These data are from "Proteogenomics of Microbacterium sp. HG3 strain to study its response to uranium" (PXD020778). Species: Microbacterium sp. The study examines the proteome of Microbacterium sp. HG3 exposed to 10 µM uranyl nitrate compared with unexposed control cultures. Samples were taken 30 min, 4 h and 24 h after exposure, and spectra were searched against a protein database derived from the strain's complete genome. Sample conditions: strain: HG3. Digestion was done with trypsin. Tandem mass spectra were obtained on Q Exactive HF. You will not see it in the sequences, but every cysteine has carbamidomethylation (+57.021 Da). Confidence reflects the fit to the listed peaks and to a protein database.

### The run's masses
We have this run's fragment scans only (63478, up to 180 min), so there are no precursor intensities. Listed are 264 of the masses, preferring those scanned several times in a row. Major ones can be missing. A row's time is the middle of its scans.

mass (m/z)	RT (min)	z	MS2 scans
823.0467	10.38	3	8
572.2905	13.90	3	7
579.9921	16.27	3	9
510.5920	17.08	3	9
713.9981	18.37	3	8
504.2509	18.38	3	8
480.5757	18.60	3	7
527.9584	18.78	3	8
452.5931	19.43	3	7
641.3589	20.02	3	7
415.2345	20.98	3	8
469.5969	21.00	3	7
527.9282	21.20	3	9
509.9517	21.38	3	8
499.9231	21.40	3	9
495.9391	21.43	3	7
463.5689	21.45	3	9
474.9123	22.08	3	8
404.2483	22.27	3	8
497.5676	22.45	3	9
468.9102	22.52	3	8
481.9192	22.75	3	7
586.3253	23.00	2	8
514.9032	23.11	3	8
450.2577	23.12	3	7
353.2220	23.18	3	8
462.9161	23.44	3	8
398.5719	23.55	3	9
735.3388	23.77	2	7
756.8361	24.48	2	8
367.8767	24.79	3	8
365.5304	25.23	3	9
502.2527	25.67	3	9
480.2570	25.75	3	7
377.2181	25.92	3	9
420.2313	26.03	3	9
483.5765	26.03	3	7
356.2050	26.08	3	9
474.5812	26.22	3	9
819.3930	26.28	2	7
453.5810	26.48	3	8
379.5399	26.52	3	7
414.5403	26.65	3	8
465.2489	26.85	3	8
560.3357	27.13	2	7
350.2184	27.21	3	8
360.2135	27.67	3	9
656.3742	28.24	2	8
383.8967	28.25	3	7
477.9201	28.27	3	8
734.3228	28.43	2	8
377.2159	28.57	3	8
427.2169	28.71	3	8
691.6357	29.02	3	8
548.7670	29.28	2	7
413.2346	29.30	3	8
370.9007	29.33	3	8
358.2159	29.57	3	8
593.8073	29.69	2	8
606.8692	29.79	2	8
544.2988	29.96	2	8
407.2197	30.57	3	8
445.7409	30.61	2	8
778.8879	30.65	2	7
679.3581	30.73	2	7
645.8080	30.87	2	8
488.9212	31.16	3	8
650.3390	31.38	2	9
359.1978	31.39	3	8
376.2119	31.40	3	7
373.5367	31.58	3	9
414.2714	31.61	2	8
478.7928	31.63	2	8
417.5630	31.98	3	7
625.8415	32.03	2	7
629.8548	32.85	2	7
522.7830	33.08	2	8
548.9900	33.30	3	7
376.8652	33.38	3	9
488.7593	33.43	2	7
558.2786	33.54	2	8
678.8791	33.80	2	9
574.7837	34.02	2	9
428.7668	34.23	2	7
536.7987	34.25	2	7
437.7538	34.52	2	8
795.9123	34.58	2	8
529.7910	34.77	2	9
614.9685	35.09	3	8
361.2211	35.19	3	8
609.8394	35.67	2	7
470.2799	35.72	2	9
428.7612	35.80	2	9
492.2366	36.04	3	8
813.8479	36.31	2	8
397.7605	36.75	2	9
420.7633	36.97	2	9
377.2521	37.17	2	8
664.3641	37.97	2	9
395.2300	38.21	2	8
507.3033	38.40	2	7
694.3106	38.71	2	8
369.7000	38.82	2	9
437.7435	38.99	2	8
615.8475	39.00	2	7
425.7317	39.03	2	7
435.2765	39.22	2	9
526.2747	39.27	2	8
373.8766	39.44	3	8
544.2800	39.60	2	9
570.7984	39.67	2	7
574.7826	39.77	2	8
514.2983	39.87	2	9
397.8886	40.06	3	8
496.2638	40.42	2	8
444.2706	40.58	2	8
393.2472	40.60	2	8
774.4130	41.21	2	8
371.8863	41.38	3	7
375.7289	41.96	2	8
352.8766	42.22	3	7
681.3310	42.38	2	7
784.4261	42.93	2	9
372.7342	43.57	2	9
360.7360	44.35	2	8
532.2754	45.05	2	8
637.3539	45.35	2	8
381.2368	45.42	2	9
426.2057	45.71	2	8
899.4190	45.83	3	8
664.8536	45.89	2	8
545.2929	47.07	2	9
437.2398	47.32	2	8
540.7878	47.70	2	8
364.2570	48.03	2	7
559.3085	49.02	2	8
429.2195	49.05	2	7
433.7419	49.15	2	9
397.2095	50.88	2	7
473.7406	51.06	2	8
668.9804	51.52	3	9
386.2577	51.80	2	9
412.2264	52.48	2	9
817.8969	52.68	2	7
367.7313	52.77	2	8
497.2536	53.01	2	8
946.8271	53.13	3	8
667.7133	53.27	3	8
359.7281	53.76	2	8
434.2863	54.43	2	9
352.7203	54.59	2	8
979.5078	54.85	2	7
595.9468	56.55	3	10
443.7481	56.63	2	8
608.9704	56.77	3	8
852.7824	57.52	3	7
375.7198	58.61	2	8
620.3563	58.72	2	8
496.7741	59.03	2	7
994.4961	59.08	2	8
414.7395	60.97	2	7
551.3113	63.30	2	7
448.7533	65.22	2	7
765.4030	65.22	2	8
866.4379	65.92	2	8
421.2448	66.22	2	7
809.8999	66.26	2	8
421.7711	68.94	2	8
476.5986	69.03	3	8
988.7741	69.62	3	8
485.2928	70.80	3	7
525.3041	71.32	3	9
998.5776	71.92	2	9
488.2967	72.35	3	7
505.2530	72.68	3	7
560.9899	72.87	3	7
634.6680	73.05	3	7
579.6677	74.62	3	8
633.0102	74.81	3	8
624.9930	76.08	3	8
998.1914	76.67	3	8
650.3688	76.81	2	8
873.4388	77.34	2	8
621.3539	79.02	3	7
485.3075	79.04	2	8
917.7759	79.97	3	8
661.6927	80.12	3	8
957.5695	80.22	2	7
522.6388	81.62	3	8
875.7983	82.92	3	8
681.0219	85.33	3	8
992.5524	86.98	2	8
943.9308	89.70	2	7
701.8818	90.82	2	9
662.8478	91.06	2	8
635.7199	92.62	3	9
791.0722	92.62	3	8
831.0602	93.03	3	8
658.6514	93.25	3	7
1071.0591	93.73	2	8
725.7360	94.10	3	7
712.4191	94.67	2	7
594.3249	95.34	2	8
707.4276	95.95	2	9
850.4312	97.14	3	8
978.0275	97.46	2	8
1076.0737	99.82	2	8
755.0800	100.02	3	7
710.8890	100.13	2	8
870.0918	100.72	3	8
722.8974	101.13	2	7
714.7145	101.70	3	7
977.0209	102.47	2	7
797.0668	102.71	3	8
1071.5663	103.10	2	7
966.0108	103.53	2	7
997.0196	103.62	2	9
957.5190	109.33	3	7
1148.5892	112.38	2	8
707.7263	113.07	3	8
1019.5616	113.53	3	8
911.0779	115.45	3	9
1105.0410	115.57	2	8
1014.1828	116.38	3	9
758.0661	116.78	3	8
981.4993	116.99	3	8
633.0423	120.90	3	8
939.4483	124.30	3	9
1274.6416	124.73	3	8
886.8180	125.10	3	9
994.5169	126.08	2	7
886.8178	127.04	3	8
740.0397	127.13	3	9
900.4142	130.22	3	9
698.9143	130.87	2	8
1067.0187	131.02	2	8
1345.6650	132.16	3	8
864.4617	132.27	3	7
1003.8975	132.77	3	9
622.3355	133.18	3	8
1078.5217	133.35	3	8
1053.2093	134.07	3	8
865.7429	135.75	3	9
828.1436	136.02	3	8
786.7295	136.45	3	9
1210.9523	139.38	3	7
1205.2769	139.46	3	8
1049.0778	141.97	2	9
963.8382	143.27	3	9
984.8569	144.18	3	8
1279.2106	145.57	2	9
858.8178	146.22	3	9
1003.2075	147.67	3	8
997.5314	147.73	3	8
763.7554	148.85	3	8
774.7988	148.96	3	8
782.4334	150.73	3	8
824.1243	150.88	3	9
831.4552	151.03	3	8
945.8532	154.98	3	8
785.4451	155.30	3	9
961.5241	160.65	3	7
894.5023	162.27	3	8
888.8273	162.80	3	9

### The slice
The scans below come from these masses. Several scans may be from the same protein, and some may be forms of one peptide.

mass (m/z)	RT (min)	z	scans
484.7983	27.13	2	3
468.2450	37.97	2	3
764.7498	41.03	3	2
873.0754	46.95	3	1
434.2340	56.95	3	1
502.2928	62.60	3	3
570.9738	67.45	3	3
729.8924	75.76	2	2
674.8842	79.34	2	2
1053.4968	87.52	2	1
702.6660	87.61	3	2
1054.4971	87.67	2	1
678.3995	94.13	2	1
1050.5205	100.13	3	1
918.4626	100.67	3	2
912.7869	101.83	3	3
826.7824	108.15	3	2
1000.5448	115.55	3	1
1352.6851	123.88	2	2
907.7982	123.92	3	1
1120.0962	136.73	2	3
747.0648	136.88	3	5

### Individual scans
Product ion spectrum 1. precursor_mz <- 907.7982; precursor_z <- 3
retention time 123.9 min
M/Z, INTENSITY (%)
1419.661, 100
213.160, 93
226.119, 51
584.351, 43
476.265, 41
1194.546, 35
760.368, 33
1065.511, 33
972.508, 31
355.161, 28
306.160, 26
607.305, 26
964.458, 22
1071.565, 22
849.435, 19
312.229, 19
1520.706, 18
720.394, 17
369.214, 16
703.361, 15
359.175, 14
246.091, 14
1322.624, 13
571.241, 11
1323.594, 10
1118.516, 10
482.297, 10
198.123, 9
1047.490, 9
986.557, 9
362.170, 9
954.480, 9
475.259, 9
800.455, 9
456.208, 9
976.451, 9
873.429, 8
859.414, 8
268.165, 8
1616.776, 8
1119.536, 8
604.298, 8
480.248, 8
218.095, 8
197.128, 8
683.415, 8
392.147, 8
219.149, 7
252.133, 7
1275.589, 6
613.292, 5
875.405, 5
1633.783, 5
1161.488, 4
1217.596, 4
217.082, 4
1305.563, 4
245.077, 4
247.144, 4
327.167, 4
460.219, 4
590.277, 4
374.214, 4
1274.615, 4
Interpretation: VLVFDEPTAVLTPQETDELM[Oxidation]GIMR via the M+1 peak
How sure: 0.35
Other contenders: VLVFDEPTAVLTPQETDELMAIMR via the M+3 peak (0.05)
Fragment ions, taking the likeliest candidate: y2 = 306.160, y4 = 476.265, b2 = 213.160, b3 = 312.229, b6 = 703.361, b9 = 972.508, b10 = 1071.565, y19-NH3^2+ = 1065.511, b9-H2O = 954.480, int TPQ = 327.167, int PQE = 355.161, int VFD = 362.170, int PTAV = 369.214, int FDE = 392.147, int TPQE = 456.208, int LVFD = 475.259, int PTAVL = 482.297, int PQETD = 571.241

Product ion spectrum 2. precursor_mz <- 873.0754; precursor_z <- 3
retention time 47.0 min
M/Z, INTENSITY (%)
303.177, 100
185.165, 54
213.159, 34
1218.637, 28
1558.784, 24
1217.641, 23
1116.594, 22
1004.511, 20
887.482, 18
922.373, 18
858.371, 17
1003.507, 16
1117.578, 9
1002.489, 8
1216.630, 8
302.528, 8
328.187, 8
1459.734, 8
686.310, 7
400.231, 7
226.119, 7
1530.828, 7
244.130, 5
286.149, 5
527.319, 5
Interpretation: LVDELSDRGFNVGGVHGDM[Oxidation]GQDQR
How sure: 0.90
Fragment ions: y2 = 303.177, y8 = 922.373, y13^2+ = 686.310, b2 = 213.159, b3 = 328.187, b14 = 1459.734, b15 = 1558.784, y2-NH3 = 286.149, y8-CH4SO = 858.371, a2 = 185.165

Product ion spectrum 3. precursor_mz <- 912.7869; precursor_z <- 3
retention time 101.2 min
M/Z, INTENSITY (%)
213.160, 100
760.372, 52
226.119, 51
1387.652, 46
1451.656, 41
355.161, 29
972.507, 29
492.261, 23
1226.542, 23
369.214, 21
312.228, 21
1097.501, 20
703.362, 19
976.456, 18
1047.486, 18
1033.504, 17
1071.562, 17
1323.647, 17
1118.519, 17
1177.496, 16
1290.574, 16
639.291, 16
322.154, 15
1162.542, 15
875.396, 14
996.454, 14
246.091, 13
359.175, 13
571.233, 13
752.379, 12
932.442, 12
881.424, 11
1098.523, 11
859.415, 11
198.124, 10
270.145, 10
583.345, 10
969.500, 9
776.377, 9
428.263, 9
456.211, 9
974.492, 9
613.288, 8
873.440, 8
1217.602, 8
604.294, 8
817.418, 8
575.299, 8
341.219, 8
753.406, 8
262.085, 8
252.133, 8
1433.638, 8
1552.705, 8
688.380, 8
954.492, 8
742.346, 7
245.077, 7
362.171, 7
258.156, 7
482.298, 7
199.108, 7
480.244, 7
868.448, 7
Interpretation: VLVFDEPTAVLTPQETDELM[Oxidation]GIM[Oxidation]R
How sure: 0.99
Fragment ions: y2 = 322.154, y4 = 492.261, y5 = 639.291, y6 = 752.379, y7 = 881.424, y8 = 996.454, y9 = 1097.501, y10 = 1226.542, y12 = 1451.656, y13 = 1552.705, b2 = 213.160, b3 = 312.228, b6 = 703.362, b9 = 972.507, b10 = 1071.562, y2-CH4SO = 258.156, y4-CH4SO = 428.263, y5-CH4SO = 575.299, y6-CH4SO = 688.380, y9-CH4SO = 1033.504, y10-CH4SO = 1162.542, y12-CH4SO = 1387.652, y12-H2O = 1433.638, b9-H2O = 954.492, int PTA-H2O = 252.133, int PTA = 270.145, int PQE = 355.161, int VFD = 362.171, int PTAV = 369.214, int TPQE = 456.211, int PTAVL = 482.298, int PQETD = 571.233, int PTAVLT = 583.345

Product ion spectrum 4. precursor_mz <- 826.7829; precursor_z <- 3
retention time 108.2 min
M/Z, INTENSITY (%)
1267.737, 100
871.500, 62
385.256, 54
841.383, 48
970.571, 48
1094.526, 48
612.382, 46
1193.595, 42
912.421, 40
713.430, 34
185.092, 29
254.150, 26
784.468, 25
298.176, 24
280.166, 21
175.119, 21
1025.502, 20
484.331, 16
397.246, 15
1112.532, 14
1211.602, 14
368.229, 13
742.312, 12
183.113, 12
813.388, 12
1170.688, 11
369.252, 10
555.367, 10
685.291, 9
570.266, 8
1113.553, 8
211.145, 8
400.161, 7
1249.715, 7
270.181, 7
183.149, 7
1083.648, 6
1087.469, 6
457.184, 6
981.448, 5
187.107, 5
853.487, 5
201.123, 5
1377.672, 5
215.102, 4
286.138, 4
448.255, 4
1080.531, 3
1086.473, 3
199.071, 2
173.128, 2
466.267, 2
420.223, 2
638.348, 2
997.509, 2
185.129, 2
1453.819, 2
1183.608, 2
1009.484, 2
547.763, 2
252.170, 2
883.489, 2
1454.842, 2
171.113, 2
Interpretation: DFHGIDGVALSVPSIVSATGAVPIR
How sure: 0.99
Fragment ions: y1 = 175.119, y3 = 385.256, y4 = 484.331, y5 = 555.367, y6 = 612.382, y7 = 713.430, y8 = 784.468, y9 = 871.500, y10 = 970.571, y11 = 1083.648, y12 = 1170.688, y13 = 1267.737, y15 = 1453.819, b3 = 400.161, b4 = 457.184, b5 = 570.266, b6 = 685.291, b7 = 742.312, b8 = 841.383, b9 = 912.421, b10 = 1025.502, b11 = 1112.532, b12 = 1211.602, y3-NH3 = 368.229, y9-H2O = 853.487, y13-H2O = 1249.715, b11-H2O = 1094.526, b11-H2O^2+ = 547.763, b12-H2O = 1193.595, b14-H2O = 1377.672, a8 = 813.388, a10 = 997.509, a12 = 1183.608, int GI = 171.113, int LS-CO = 173.128, int LS-H2O = 183.113, int PI-CO = 183.149, int PS = 185.092, int AL = 185.129, int SV = 187.107, int LS = 201.123, int PI = 211.145, int PSI-H2O = 280.166, int GID = 286.138, int PSI = 298.176, int LSVP = 397.246

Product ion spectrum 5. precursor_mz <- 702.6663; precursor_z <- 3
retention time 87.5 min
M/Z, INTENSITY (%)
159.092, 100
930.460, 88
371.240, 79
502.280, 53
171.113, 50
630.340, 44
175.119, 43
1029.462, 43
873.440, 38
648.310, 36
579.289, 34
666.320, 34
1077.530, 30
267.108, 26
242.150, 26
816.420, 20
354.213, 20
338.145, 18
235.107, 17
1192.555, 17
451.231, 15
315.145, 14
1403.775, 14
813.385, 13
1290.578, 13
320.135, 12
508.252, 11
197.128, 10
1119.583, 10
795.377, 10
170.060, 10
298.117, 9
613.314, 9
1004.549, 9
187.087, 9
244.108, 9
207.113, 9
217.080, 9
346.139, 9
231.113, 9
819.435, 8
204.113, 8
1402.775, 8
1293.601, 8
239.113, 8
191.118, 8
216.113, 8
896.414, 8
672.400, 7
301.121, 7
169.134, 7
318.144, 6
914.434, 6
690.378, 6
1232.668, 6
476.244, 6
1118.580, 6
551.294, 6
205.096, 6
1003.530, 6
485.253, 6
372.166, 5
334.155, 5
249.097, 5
Interpretation: HEALGASFTDFGGWQMPVR
How sure: 0.99
Fragment ions: y1 = 175.119, y3 = 371.240, y4 = 502.280, y5 = 630.340, y6 = 816.420, y7 = 873.440, y8 = 930.460, y9 = 1077.530, y10 = 1192.555, y11 = 1293.601, b2 = 267.108, b3 = 338.145, b4 = 451.231, b5 = 508.252, b6 = 579.289, b7 = 666.320, b8 = 813.385, b9 = 914.434, b10 = 1029.462, b13 = 1290.578, y3-NH3 = 354.213, y4-NH3 = 485.253, y5-NH3 = 613.314, b2-H2O = 249.097, b3-H2O = 320.135, b7-H2O = 648.310, b8-H2O = 795.377, a2 = 239.113, a6 = 551.294, int PV-CO = 169.134, int PV = 197.128, int FG = 205.096, int SF-CO = 207.113, int GW-CO = 216.113, int TD = 217.080, int SF = 235.107, int GW = 244.108, int WQ = 315.145, int GWQ = 372.166, W immonium = 159.092
Apparently also in the isolation window: VAAFWQGLLDGKQTLATER [z=3] - b2 = 171.113, b3 = 242.150, y4 = 476.244, y6 = 690.378, y10 = 1118.580

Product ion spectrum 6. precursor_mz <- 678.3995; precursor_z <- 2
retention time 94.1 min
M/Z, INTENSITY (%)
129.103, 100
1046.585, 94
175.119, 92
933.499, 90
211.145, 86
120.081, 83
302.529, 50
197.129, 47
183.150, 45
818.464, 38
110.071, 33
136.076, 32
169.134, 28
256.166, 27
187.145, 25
Interpretation: VPLIDLSVLGSSR
How sure: 0.90
Fragment ions: y1 = 175.119, y8 = 818.464, y9 = 933.499, y10 = 1046.585, b2 = 197.129, a2 = 169.134, int PL-CO = 183.150, int PL = 211.145

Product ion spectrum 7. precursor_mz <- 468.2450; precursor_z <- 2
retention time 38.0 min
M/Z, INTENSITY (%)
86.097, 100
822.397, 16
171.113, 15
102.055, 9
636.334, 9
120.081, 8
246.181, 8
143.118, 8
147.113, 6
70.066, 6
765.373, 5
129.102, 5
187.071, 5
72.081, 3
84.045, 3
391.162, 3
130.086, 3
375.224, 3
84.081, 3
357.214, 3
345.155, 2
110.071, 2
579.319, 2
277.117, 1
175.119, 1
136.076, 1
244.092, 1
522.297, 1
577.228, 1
Interpretation: LGEGGFEVK
How sure: 0.99
Fragment ions: y1 = 147.113, y2 = 246.181, y3 = 375.224, y4 = 522.297, y6 = 636.334, y7 = 765.373, y8 = 822.397, b2 = 171.113, y1-H2O = 129.102, y1-NH3 = 130.086, y3-H2O = 357.214, a2 = 143.118, int GE = 187.071, int GEG = 244.092, int FE = 277.117, int EGGF = 391.162, V immonium = 72.081, E-H2O immonium = 84.045, K-NH3 immonium = 84.081, L/I immonium = 86.097, E immonium = 102.055, F immonium = 120.081

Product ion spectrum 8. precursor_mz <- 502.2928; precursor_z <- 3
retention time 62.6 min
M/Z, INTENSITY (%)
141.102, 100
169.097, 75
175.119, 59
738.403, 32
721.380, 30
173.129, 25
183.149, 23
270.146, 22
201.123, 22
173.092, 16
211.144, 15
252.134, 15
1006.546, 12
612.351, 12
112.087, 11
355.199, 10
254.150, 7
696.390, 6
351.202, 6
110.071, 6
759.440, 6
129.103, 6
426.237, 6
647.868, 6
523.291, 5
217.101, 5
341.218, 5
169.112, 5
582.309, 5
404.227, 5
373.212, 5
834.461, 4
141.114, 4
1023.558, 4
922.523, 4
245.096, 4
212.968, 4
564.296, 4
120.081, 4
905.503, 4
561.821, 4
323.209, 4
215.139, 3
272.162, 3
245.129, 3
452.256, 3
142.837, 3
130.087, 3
Interpretation: IPATVTALPFYRR
How sure: 0.99
Fragment ions: y1 = 175.119, y5 = 738.403, y7 = 922.523, y8 = 1023.558, y9^2+ = 561.821, y10^2+ = 612.351, y11^2+ = 647.868, y12^2+ = 696.390, b2 = 211.144, y5-NH3 = 721.380, y6-NH3 = 834.461, y7-NH3 = 905.503, y8-NH3 = 1006.546, a2 = 183.149, int PAT-H2O = 252.134, int ATV-H2O = 254.150, int PAT = 270.146, int ATV = 272.162, int PFYR = 564.296, R-NH3 immonium = 112.087, F immonium = 120.081

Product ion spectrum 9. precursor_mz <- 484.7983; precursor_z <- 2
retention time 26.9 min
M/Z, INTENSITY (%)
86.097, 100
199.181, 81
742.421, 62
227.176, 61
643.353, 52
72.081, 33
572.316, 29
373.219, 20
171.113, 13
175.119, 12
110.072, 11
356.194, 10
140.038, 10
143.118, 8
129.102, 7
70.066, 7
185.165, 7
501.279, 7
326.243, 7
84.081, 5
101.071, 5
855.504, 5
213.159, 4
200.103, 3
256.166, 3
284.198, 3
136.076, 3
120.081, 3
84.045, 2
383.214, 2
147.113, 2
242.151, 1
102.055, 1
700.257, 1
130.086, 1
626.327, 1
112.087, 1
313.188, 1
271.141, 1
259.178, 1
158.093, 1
Interpretation: LLVAAQPTR
How sure: 0.99
Fragment ions: y1 = 175.119, y3 = 373.219, y4 = 501.279, y5 = 572.316, y6 = 643.353, y7 = 742.421, y8 = 855.504, b2 = 227.176, b3 = 326.243, y1-NH3 = 158.093, y3-NH3 = 356.194, y6-NH3 = 626.327, a2 = 199.181, int VA-CO = 143.118, int VA = 171.113, int LV-CO = 185.165, int AQ = 200.103, int LV = 213.159, int VAA = 242.151, int AAQ = 271.141, int LVA = 284.198, P immonium = 70.066, V immonium = 72.081, Q-NH3 immonium = 84.045, L/I immonium = 86.097, Q immonium = 101.071, R-NH3 immonium = 112.087

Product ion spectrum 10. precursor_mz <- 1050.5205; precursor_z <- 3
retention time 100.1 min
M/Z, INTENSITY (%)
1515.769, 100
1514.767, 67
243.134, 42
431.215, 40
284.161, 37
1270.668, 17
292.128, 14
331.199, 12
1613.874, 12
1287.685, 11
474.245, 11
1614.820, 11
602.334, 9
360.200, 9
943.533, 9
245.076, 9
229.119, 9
Interpretation: STLEVEDEIYQVEVPMEDVVEIKNGQR via the M+1 peak
How sure: 0.60
Fragment ions: y3 = 360.200, y4 = 474.245, y5 = 602.334, y8 = 943.533, y13 = 1514.767, b4 = 431.215, b3-H2O = 284.161, int EV = 229.119, int LE = 243.134, int ED = 245.076, int YQ = 292.128, y13 iso1 = 1515.769

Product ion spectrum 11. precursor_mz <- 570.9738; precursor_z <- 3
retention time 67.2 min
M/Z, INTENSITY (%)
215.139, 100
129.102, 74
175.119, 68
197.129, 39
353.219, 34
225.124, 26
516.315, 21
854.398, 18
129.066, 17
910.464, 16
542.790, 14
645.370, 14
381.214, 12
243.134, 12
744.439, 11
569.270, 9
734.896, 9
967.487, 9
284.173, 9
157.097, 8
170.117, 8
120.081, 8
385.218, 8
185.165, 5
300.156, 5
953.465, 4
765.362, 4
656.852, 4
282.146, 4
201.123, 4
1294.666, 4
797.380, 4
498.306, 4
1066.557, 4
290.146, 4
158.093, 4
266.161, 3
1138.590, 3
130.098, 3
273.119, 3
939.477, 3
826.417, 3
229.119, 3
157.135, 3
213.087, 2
Interpretation: EIGVLDPERADLIDR
How sure: 0.90
Fragment ions: y1 = 175.119, y2 = 290.146, y4 = 516.315, y9^2+ = 542.790, y11^2+ = 656.852, y13^2+ = 734.896, b2 = 243.134, b3 = 300.156, y1-NH3 = 158.093, y2-NH3 = 273.119, y3-H2O = 385.218, y4-H2O = 498.306, y9-H2O = 1066.557, y11-H2O = 1294.666, b2-H2O = 225.124, b3-H2O = 282.146, b4-H2O = 381.214, a2 = 215.139, int GV-CO = 129.102, int GV = 157.097, int LD-CO = 201.123, int DP = 213.087, int LD = 229.119, int PERAD = 569.270

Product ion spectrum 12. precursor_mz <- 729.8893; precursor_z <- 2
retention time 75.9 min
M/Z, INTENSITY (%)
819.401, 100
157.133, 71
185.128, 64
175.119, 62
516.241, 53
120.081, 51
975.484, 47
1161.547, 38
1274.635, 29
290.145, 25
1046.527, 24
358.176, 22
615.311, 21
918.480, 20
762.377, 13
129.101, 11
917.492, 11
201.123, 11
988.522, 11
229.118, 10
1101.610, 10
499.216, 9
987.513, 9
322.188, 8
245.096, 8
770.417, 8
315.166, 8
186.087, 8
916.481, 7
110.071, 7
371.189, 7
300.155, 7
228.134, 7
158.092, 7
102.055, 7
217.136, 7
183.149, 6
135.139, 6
Interpretation: AILDAGVGFVPEDR
How sure: 0.90
Fragment ions: y1 = 175.119, y2 = 290.145, y4 = 516.241, y5 = 615.311, y6 = 762.377, y7 = 819.401, y9 = 975.484, y10 = 1046.527, y11 = 1161.547, y12 = 1274.635, b2 = 185.128, y1-NH3 = 158.092, y4-NH3 = 499.216, a2 = 157.133, int LD-CO = 201.123, int AGV = 228.134, int LD = 229.118, int LDA = 300.155, E immonium = 102.055, F immonium = 120.081

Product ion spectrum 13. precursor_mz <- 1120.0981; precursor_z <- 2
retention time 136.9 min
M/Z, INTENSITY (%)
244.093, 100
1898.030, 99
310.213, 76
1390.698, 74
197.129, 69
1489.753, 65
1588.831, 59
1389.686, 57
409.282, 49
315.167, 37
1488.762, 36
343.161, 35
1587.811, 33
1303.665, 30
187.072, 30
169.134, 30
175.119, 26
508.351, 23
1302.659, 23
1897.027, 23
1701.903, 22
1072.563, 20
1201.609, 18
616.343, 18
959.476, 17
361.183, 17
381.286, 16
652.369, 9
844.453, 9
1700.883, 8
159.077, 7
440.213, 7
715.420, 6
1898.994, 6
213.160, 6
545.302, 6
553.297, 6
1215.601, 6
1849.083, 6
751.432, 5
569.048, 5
Interpretation: DAGVPVIVVSTELDEVAALADR
How sure: 0.99
Fragment ions: y1 = 175.119, y3 = 361.183, y5 = 545.302, y6 = 616.343, y7 = 715.420, y8 = 844.453, y9 = 959.476, y10 = 1072.563, y11 = 1201.609, y12 = 1302.659, y13 = 1389.686, y14 = 1488.762, y15 = 1587.811, y18 = 1897.027, b2 = 187.072, b3 = 244.093, b4 = 343.161, b5 = 440.213, b7 = 652.369, b8 = 751.432, a2 = 159.077, a4 = 315.167, int VP-CO = 169.134, int VP = 197.129, int VI = 213.160, int PVI = 310.213, int VPVI = 409.282, int PVIVV = 508.351, y12 iso1 = 1303.665, y13 iso1 = 1390.698, y14 iso1 = 1489.753

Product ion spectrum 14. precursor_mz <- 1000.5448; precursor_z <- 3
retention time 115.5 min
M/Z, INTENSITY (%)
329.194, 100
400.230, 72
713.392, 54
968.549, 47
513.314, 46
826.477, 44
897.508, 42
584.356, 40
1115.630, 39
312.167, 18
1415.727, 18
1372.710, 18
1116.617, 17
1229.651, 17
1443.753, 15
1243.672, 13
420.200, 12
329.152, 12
Interpretation: LGSGGVMLPNHAPLIVAEQFAALEAIAPGR
How sure: 0.90
Fragment ions: y3 = 329.194, y4 = 400.230, y5 = 513.314, y6 = 584.356, y7 = 713.392, y8 = 826.477, y9 = 897.508, y10 = 968.549, y11 = 1115.630, y12 = 1243.672, y13 = 1372.710, y14 = 1443.753, y3-NH3 = 312.167, int PNHA = 420.200

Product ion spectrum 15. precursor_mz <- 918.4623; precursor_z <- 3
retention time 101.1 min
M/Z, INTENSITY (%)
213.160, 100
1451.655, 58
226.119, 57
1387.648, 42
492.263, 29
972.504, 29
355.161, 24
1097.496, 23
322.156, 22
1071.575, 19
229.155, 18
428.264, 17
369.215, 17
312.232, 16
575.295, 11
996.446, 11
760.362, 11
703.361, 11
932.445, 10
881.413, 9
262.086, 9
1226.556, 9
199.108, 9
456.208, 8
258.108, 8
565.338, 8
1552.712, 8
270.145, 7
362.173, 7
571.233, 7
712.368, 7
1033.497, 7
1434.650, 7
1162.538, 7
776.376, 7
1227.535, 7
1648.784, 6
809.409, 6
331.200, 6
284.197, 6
Interpretation: VLVFDEPTAVLTPQETDELMSIM[Oxidation]R via the M+3 peak
How sure: 0.65
Other contenders: VLVFDEPTAVLTPQETDELM[Oxidation]SIMR via the M+3 peak (0.10)
Fragment ions, taking the likeliest candidate: y2 = 322.156, b2 = 213.160, b3 = 312.232, b6 = 703.361, b9 = 972.504, b10 = 1071.575, int PTA = 270.145, int AVL = 284.197, int PQE = 355.161, int VFD = 362.173, int PTAV = 369.215, int TPQE = 456.208, int PQETD = 571.233

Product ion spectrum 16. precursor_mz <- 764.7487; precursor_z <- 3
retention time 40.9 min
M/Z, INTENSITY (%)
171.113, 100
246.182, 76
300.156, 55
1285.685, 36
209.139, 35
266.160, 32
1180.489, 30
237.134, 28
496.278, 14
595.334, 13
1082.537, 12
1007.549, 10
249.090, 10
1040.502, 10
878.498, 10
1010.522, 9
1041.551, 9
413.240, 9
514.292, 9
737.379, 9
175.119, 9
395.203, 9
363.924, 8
Interpretation: AVELTVHKEPPRLGEGGFEVK
How sure: 0.90
Fragment ions: y2 = 246.182, y12 = 1285.685, b2 = 171.113, b3 = 300.156, b4 = 413.240, b5 = 514.292, b8 = 878.498, b9 = 1007.549, b5-H2O = 496.278, b6-H2O = 595.334, int VH-CO = 209.139, int VH = 237.134, int HK = 266.160, int HKE = 395.203

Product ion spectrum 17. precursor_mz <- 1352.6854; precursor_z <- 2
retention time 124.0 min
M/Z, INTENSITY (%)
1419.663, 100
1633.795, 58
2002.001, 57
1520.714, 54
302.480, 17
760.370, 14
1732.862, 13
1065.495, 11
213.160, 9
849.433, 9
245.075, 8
Relative to scan 3, this peptide measures about 31.98 Da lighter. Shared peaks include scan 3's b2. Shifted by that mass: that scan's y7 to 849.433, y12 to 1419.663, y13 to 1520.714.
Interpretation: VLVFDEPTAVLTPQETDELMGIMR
How sure: 0.90
Fragment ions: y7 = 849.433, y12 = 1419.663, y13 = 1520.714, y14 = 1633.795, y15 = 1732.862, y18 = 2002.001, b2 = 213.160

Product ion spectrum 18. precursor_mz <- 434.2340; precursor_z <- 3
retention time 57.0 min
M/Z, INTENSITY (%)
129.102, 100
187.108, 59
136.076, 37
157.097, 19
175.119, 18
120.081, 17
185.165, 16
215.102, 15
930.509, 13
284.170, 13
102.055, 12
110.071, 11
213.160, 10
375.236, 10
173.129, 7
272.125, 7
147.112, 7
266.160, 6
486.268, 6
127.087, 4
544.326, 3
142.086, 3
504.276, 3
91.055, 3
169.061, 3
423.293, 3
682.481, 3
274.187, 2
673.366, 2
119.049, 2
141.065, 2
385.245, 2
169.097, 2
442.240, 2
Interpretation: GVDVGSIEFIHK
How sure: 0.99
Fragment ions: y1 = 147.112, y2 = 284.170, y4 = 544.326, y5 = 673.366, y8 = 930.509, b2 = 157.097, b3 = 272.125, y2-H2O = 266.160, a2 = 129.102, int VD-CO = 187.108, int VD = 215.102, E immonium = 102.055, H immonium = 110.071, F immonium = 120.081

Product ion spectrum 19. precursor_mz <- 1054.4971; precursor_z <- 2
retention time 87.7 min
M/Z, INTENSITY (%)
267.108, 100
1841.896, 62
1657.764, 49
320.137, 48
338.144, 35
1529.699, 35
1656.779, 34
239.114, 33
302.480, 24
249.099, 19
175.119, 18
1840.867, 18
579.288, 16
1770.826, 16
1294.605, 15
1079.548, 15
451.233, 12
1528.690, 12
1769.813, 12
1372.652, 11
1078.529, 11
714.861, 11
Interpretation: HEALGASFTDFGGWNM[Oxidation]PVR
How sure: 0.90
Fragment ions: y1 = 175.119, y13 = 1529.699, y15 = 1657.764, y16 = 1770.826, y17 = 1841.896, b2 = 267.108, b3 = 338.144, b4 = 451.233, b6 = 579.288, b2-H2O = 249.099, b3-H2O = 320.137, a2 = 239.114

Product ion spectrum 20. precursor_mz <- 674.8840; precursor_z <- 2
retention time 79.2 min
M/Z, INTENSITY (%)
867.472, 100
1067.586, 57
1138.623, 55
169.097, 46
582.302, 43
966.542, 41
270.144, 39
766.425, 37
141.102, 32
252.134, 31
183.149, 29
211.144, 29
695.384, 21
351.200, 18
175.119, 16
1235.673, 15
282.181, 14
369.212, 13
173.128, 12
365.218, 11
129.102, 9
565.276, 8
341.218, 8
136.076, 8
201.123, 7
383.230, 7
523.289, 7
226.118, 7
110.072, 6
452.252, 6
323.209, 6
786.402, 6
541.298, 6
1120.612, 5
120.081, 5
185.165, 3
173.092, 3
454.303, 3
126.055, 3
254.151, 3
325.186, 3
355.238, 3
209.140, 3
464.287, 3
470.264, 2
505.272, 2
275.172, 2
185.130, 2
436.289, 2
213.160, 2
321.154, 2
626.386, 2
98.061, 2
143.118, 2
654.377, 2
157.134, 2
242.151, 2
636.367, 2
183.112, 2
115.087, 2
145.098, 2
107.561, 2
Relative to scan 8, the neutral mass is about 156.10 Da lighter. Recurring here: that scan's b2 and y1. Moved by the same mass: that scan's y5 to 582.302 (y4 here), y7 to 766.425 (y6 here), y8 to 867.472 (y7 here).
Interpretation: IPATVTALPFYR
How sure: 0.99
Fragment ions: y1 = 175.119, y4 = 582.302, y5 = 695.384, y6 = 766.425, y7 = 867.472, y8 = 966.542, y9 = 1067.586, y10 = 1138.623, y11 = 1235.673, b2 = 211.144, b3 = 282.181, b4 = 383.230, b7 = 654.377, y2-NH3 = 321.154, y4-NH3 = 565.276, y10-H2O = 1120.612, b4-H2O = 365.218, b5-H2O = 464.287, b7-H2O = 636.367, a2 = 183.149, a7 = 626.386, int PA-CO = 141.102, int AT-CO = 145.098, int AL-CO = 157.134, int PA = 169.097, int AT = 173.092, int TV-CO = 173.128, int TV-H2O = 183.112, int AL = 185.130, int TV = 201.123, int PAT-H2O = 252.134, int PAT = 270.144, int PATV = 369.212, int PATVT = 470.264, int PATVTA = 541.298, F immonium = 120.081, Y immonium = 136.076

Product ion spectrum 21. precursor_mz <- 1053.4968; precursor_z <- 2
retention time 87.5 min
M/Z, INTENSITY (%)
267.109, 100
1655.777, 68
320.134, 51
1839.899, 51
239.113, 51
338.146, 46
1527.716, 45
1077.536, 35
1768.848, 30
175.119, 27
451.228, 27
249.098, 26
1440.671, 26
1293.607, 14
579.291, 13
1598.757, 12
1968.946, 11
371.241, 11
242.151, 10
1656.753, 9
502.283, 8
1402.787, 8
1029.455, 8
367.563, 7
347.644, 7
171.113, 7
Same neutral mass as scan 5, at another charge and at about the same time. The peaks in common include that scan's b4, b6, b10, y1, y3, y4, y9 and y11.
Interpretation: HEALGASFTDFGGWQMPVR
How sure: 0.99
Fragment ions: y1 = 175.119, y3 = 371.241, y4 = 502.283, y9 = 1077.536, y11 = 1293.607, y12 = 1440.671, y13 = 1527.716, y14 = 1598.757, y15 = 1655.777, y16 = 1768.848, y17 = 1839.899, y18 = 1968.946, b2 = 267.109, b3 = 338.146, b4 = 451.228, b6 = 579.291, b10 = 1029.455, b2-H2O = 249.098, b3-H2O = 320.134, a2 = 239.113, int LG = 171.113, int ALG = 242.151

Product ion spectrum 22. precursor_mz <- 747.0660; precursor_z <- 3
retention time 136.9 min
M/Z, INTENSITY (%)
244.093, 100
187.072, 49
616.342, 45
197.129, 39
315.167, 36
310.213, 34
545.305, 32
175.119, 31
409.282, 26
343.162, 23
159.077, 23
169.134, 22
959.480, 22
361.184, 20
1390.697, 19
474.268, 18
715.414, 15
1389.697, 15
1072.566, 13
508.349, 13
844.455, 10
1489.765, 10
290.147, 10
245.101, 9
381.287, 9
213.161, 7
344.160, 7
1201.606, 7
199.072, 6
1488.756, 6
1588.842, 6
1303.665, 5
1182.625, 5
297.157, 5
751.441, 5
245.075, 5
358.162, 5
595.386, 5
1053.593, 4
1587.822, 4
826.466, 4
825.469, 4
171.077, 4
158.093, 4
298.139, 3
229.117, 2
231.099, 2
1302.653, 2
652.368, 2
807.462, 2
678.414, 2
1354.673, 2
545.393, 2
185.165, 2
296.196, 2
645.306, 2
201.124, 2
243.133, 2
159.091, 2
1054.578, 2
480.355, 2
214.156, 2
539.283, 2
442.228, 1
The same neutral mass as scan 13, in a different charge state and at about the same time. Recurring here: scan 13's y8, y9, y10, y11, y12, y13, y14 and y15.
Interpretation: DAGVPVIVVSTELDEVAALADR
How sure: 0.99
Fragment ions: y1 = 175.119, y2 = 290.147, y3 = 361.184, y4 = 474.268, y5 = 545.305, y6 = 616.342, y7 = 715.414, y8 = 844.455, y9 = 959.480, y10 = 1072.566, y11 = 1201.606, y12 = 1302.653, y13 = 1389.697, y14 = 1488.756, y15 = 1587.822, b2 = 187.072, b3 = 244.093, b4 = 343.162, b6 = 539.283, b7 = 652.368, b8 = 751.441, y1-NH3 = 158.093, y3-NH3 = 344.160, a2 = 159.077, a4 = 315.167, int VP-CO = 169.134, int VI-CO = 185.165, int VP = 197.129, int LD-CO = 201.124, int VI = 213.161, int LD = 229.117, int TE = 231.099, int EL = 243.133, int DE = 245.075, int VPV = 296.196, int PVI = 310.213, int ELD = 358.162, int VPVI = 409.282, int PVIVV = 508.349, int PVIVVS = 595.386, y13 iso1 = 1390.697, y14 iso1 = 1489.765

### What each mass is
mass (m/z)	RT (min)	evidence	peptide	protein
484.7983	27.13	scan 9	LLVAAQPTR	ABC transporter ATP-binding protein (A0ACD4B9D9)
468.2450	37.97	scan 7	LGEGGFEVK	ABC transporter ATP-binding protein (A0ACD4B9D9)
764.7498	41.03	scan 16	AVELTVHKEPPRLGEGGFEVK	ABC transporter ATP-binding protein (A0ACD4B9D9)
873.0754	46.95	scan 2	LVDELSDRGFNVGGVHGDM[Oxidation]GQDQR	-
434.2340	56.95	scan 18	GVDVGSIEFIHK	ABC transporter ATP-binding protein (A0ACD4B9D9)
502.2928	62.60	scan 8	IPATVTALPFYRR	Glycine cleavage system protein T (A0ACD4B2Q3)
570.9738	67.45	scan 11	EIGVLDPERADLIDR	Aspartate ammonia-lyase (A0AAJ5V9R9)
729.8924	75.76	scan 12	AILDAGVGFVPEDR	ABC transporter ATP-binding protein (A0ACD4B9D9)
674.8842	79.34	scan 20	IPATVTALPFYR	Glycine cleavage system protein T (A0ACD4B2Q3)
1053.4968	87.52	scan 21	HEALGASFTDFGGWQMPVR	Glycine cleavage system protein T (A0ACD4B2Q3)
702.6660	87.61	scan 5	HEALGASFTDFGGWQMPVR	Glycine cleavage system protein T (A0ACD4B2Q3)
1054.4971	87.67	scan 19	HEALGASFTDFGGWNM[Oxidation]PVR	a variant or close relative of Glycine cleavage system protein T (A0ACD4B2Q3)
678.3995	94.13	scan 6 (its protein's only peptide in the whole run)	VPLIDLSVLGSSR	MFS transporter (A0ACD4B2X6) (rests on one peptide)
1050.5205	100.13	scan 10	STLEVEDEIYQVEVPMEDVVEIKNGQR via the M+1 peak (uncertain)	-
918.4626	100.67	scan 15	VLVFDEPTAVLTPQETDELMSIM[Oxidation]R via the M+3 peak (uncertain)	ABC transporter ATP-binding protein (A0ACD4B9D9), if the peptide is right
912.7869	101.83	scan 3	VLVFDEPTAVLTPQETDELM[Oxidation]GIM[Oxidation]R	a variant or close relative of ABC transporter ATP-binding protein (A0ACD4B9D9)
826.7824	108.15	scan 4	DFHGIDGVALSVPSIVSATGAVPIR	-
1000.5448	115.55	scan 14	LGSGGVMLPNHAPLIVAEQFAALEAIAPGR	LLM class flavin-dependent oxidoreductase (A0AAD3ZZA0)
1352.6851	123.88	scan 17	VLVFDEPTAVLTPQETDELMGIMR	a variant or close relative of ABC transporter ATP-binding protein (A0ACD4B9D9)
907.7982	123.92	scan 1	VLVFDEPTAVLTPQETDELM[Oxidation]GIMR via the M+1 peak (only a guess)	a variant or close relative of ABC transporter ATP-binding protein (A0ACD4B9D9), if the peptide is right
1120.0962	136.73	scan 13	DAGVPVIVVSTELDEVAALADR	ABC transporter ATP-binding protein (A0ACD4B9D9)
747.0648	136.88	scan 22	DAGVPVIVVSTELDEVAALADR	ABC transporter ATP-binding protein (A0ACD4B9D9)

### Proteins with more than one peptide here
- Scans 3, 7, 9, 12, 13, 16, 17, 18 and 22: 7 peptides of ABC transporter ATP-binding protein (NMQ05_06235, A0ACD4B9D9, Microbacterium maritypicum) or of its close relatives. Scans 1 and 15 may belong here too.
- Scans 5, 8, 19, 20 and 21: 4 peptides of Glycine cleavage system protein T (NMQ05_11875, A0ACD4B2Q3, Microbacterium maritypicum) or of its close relatives.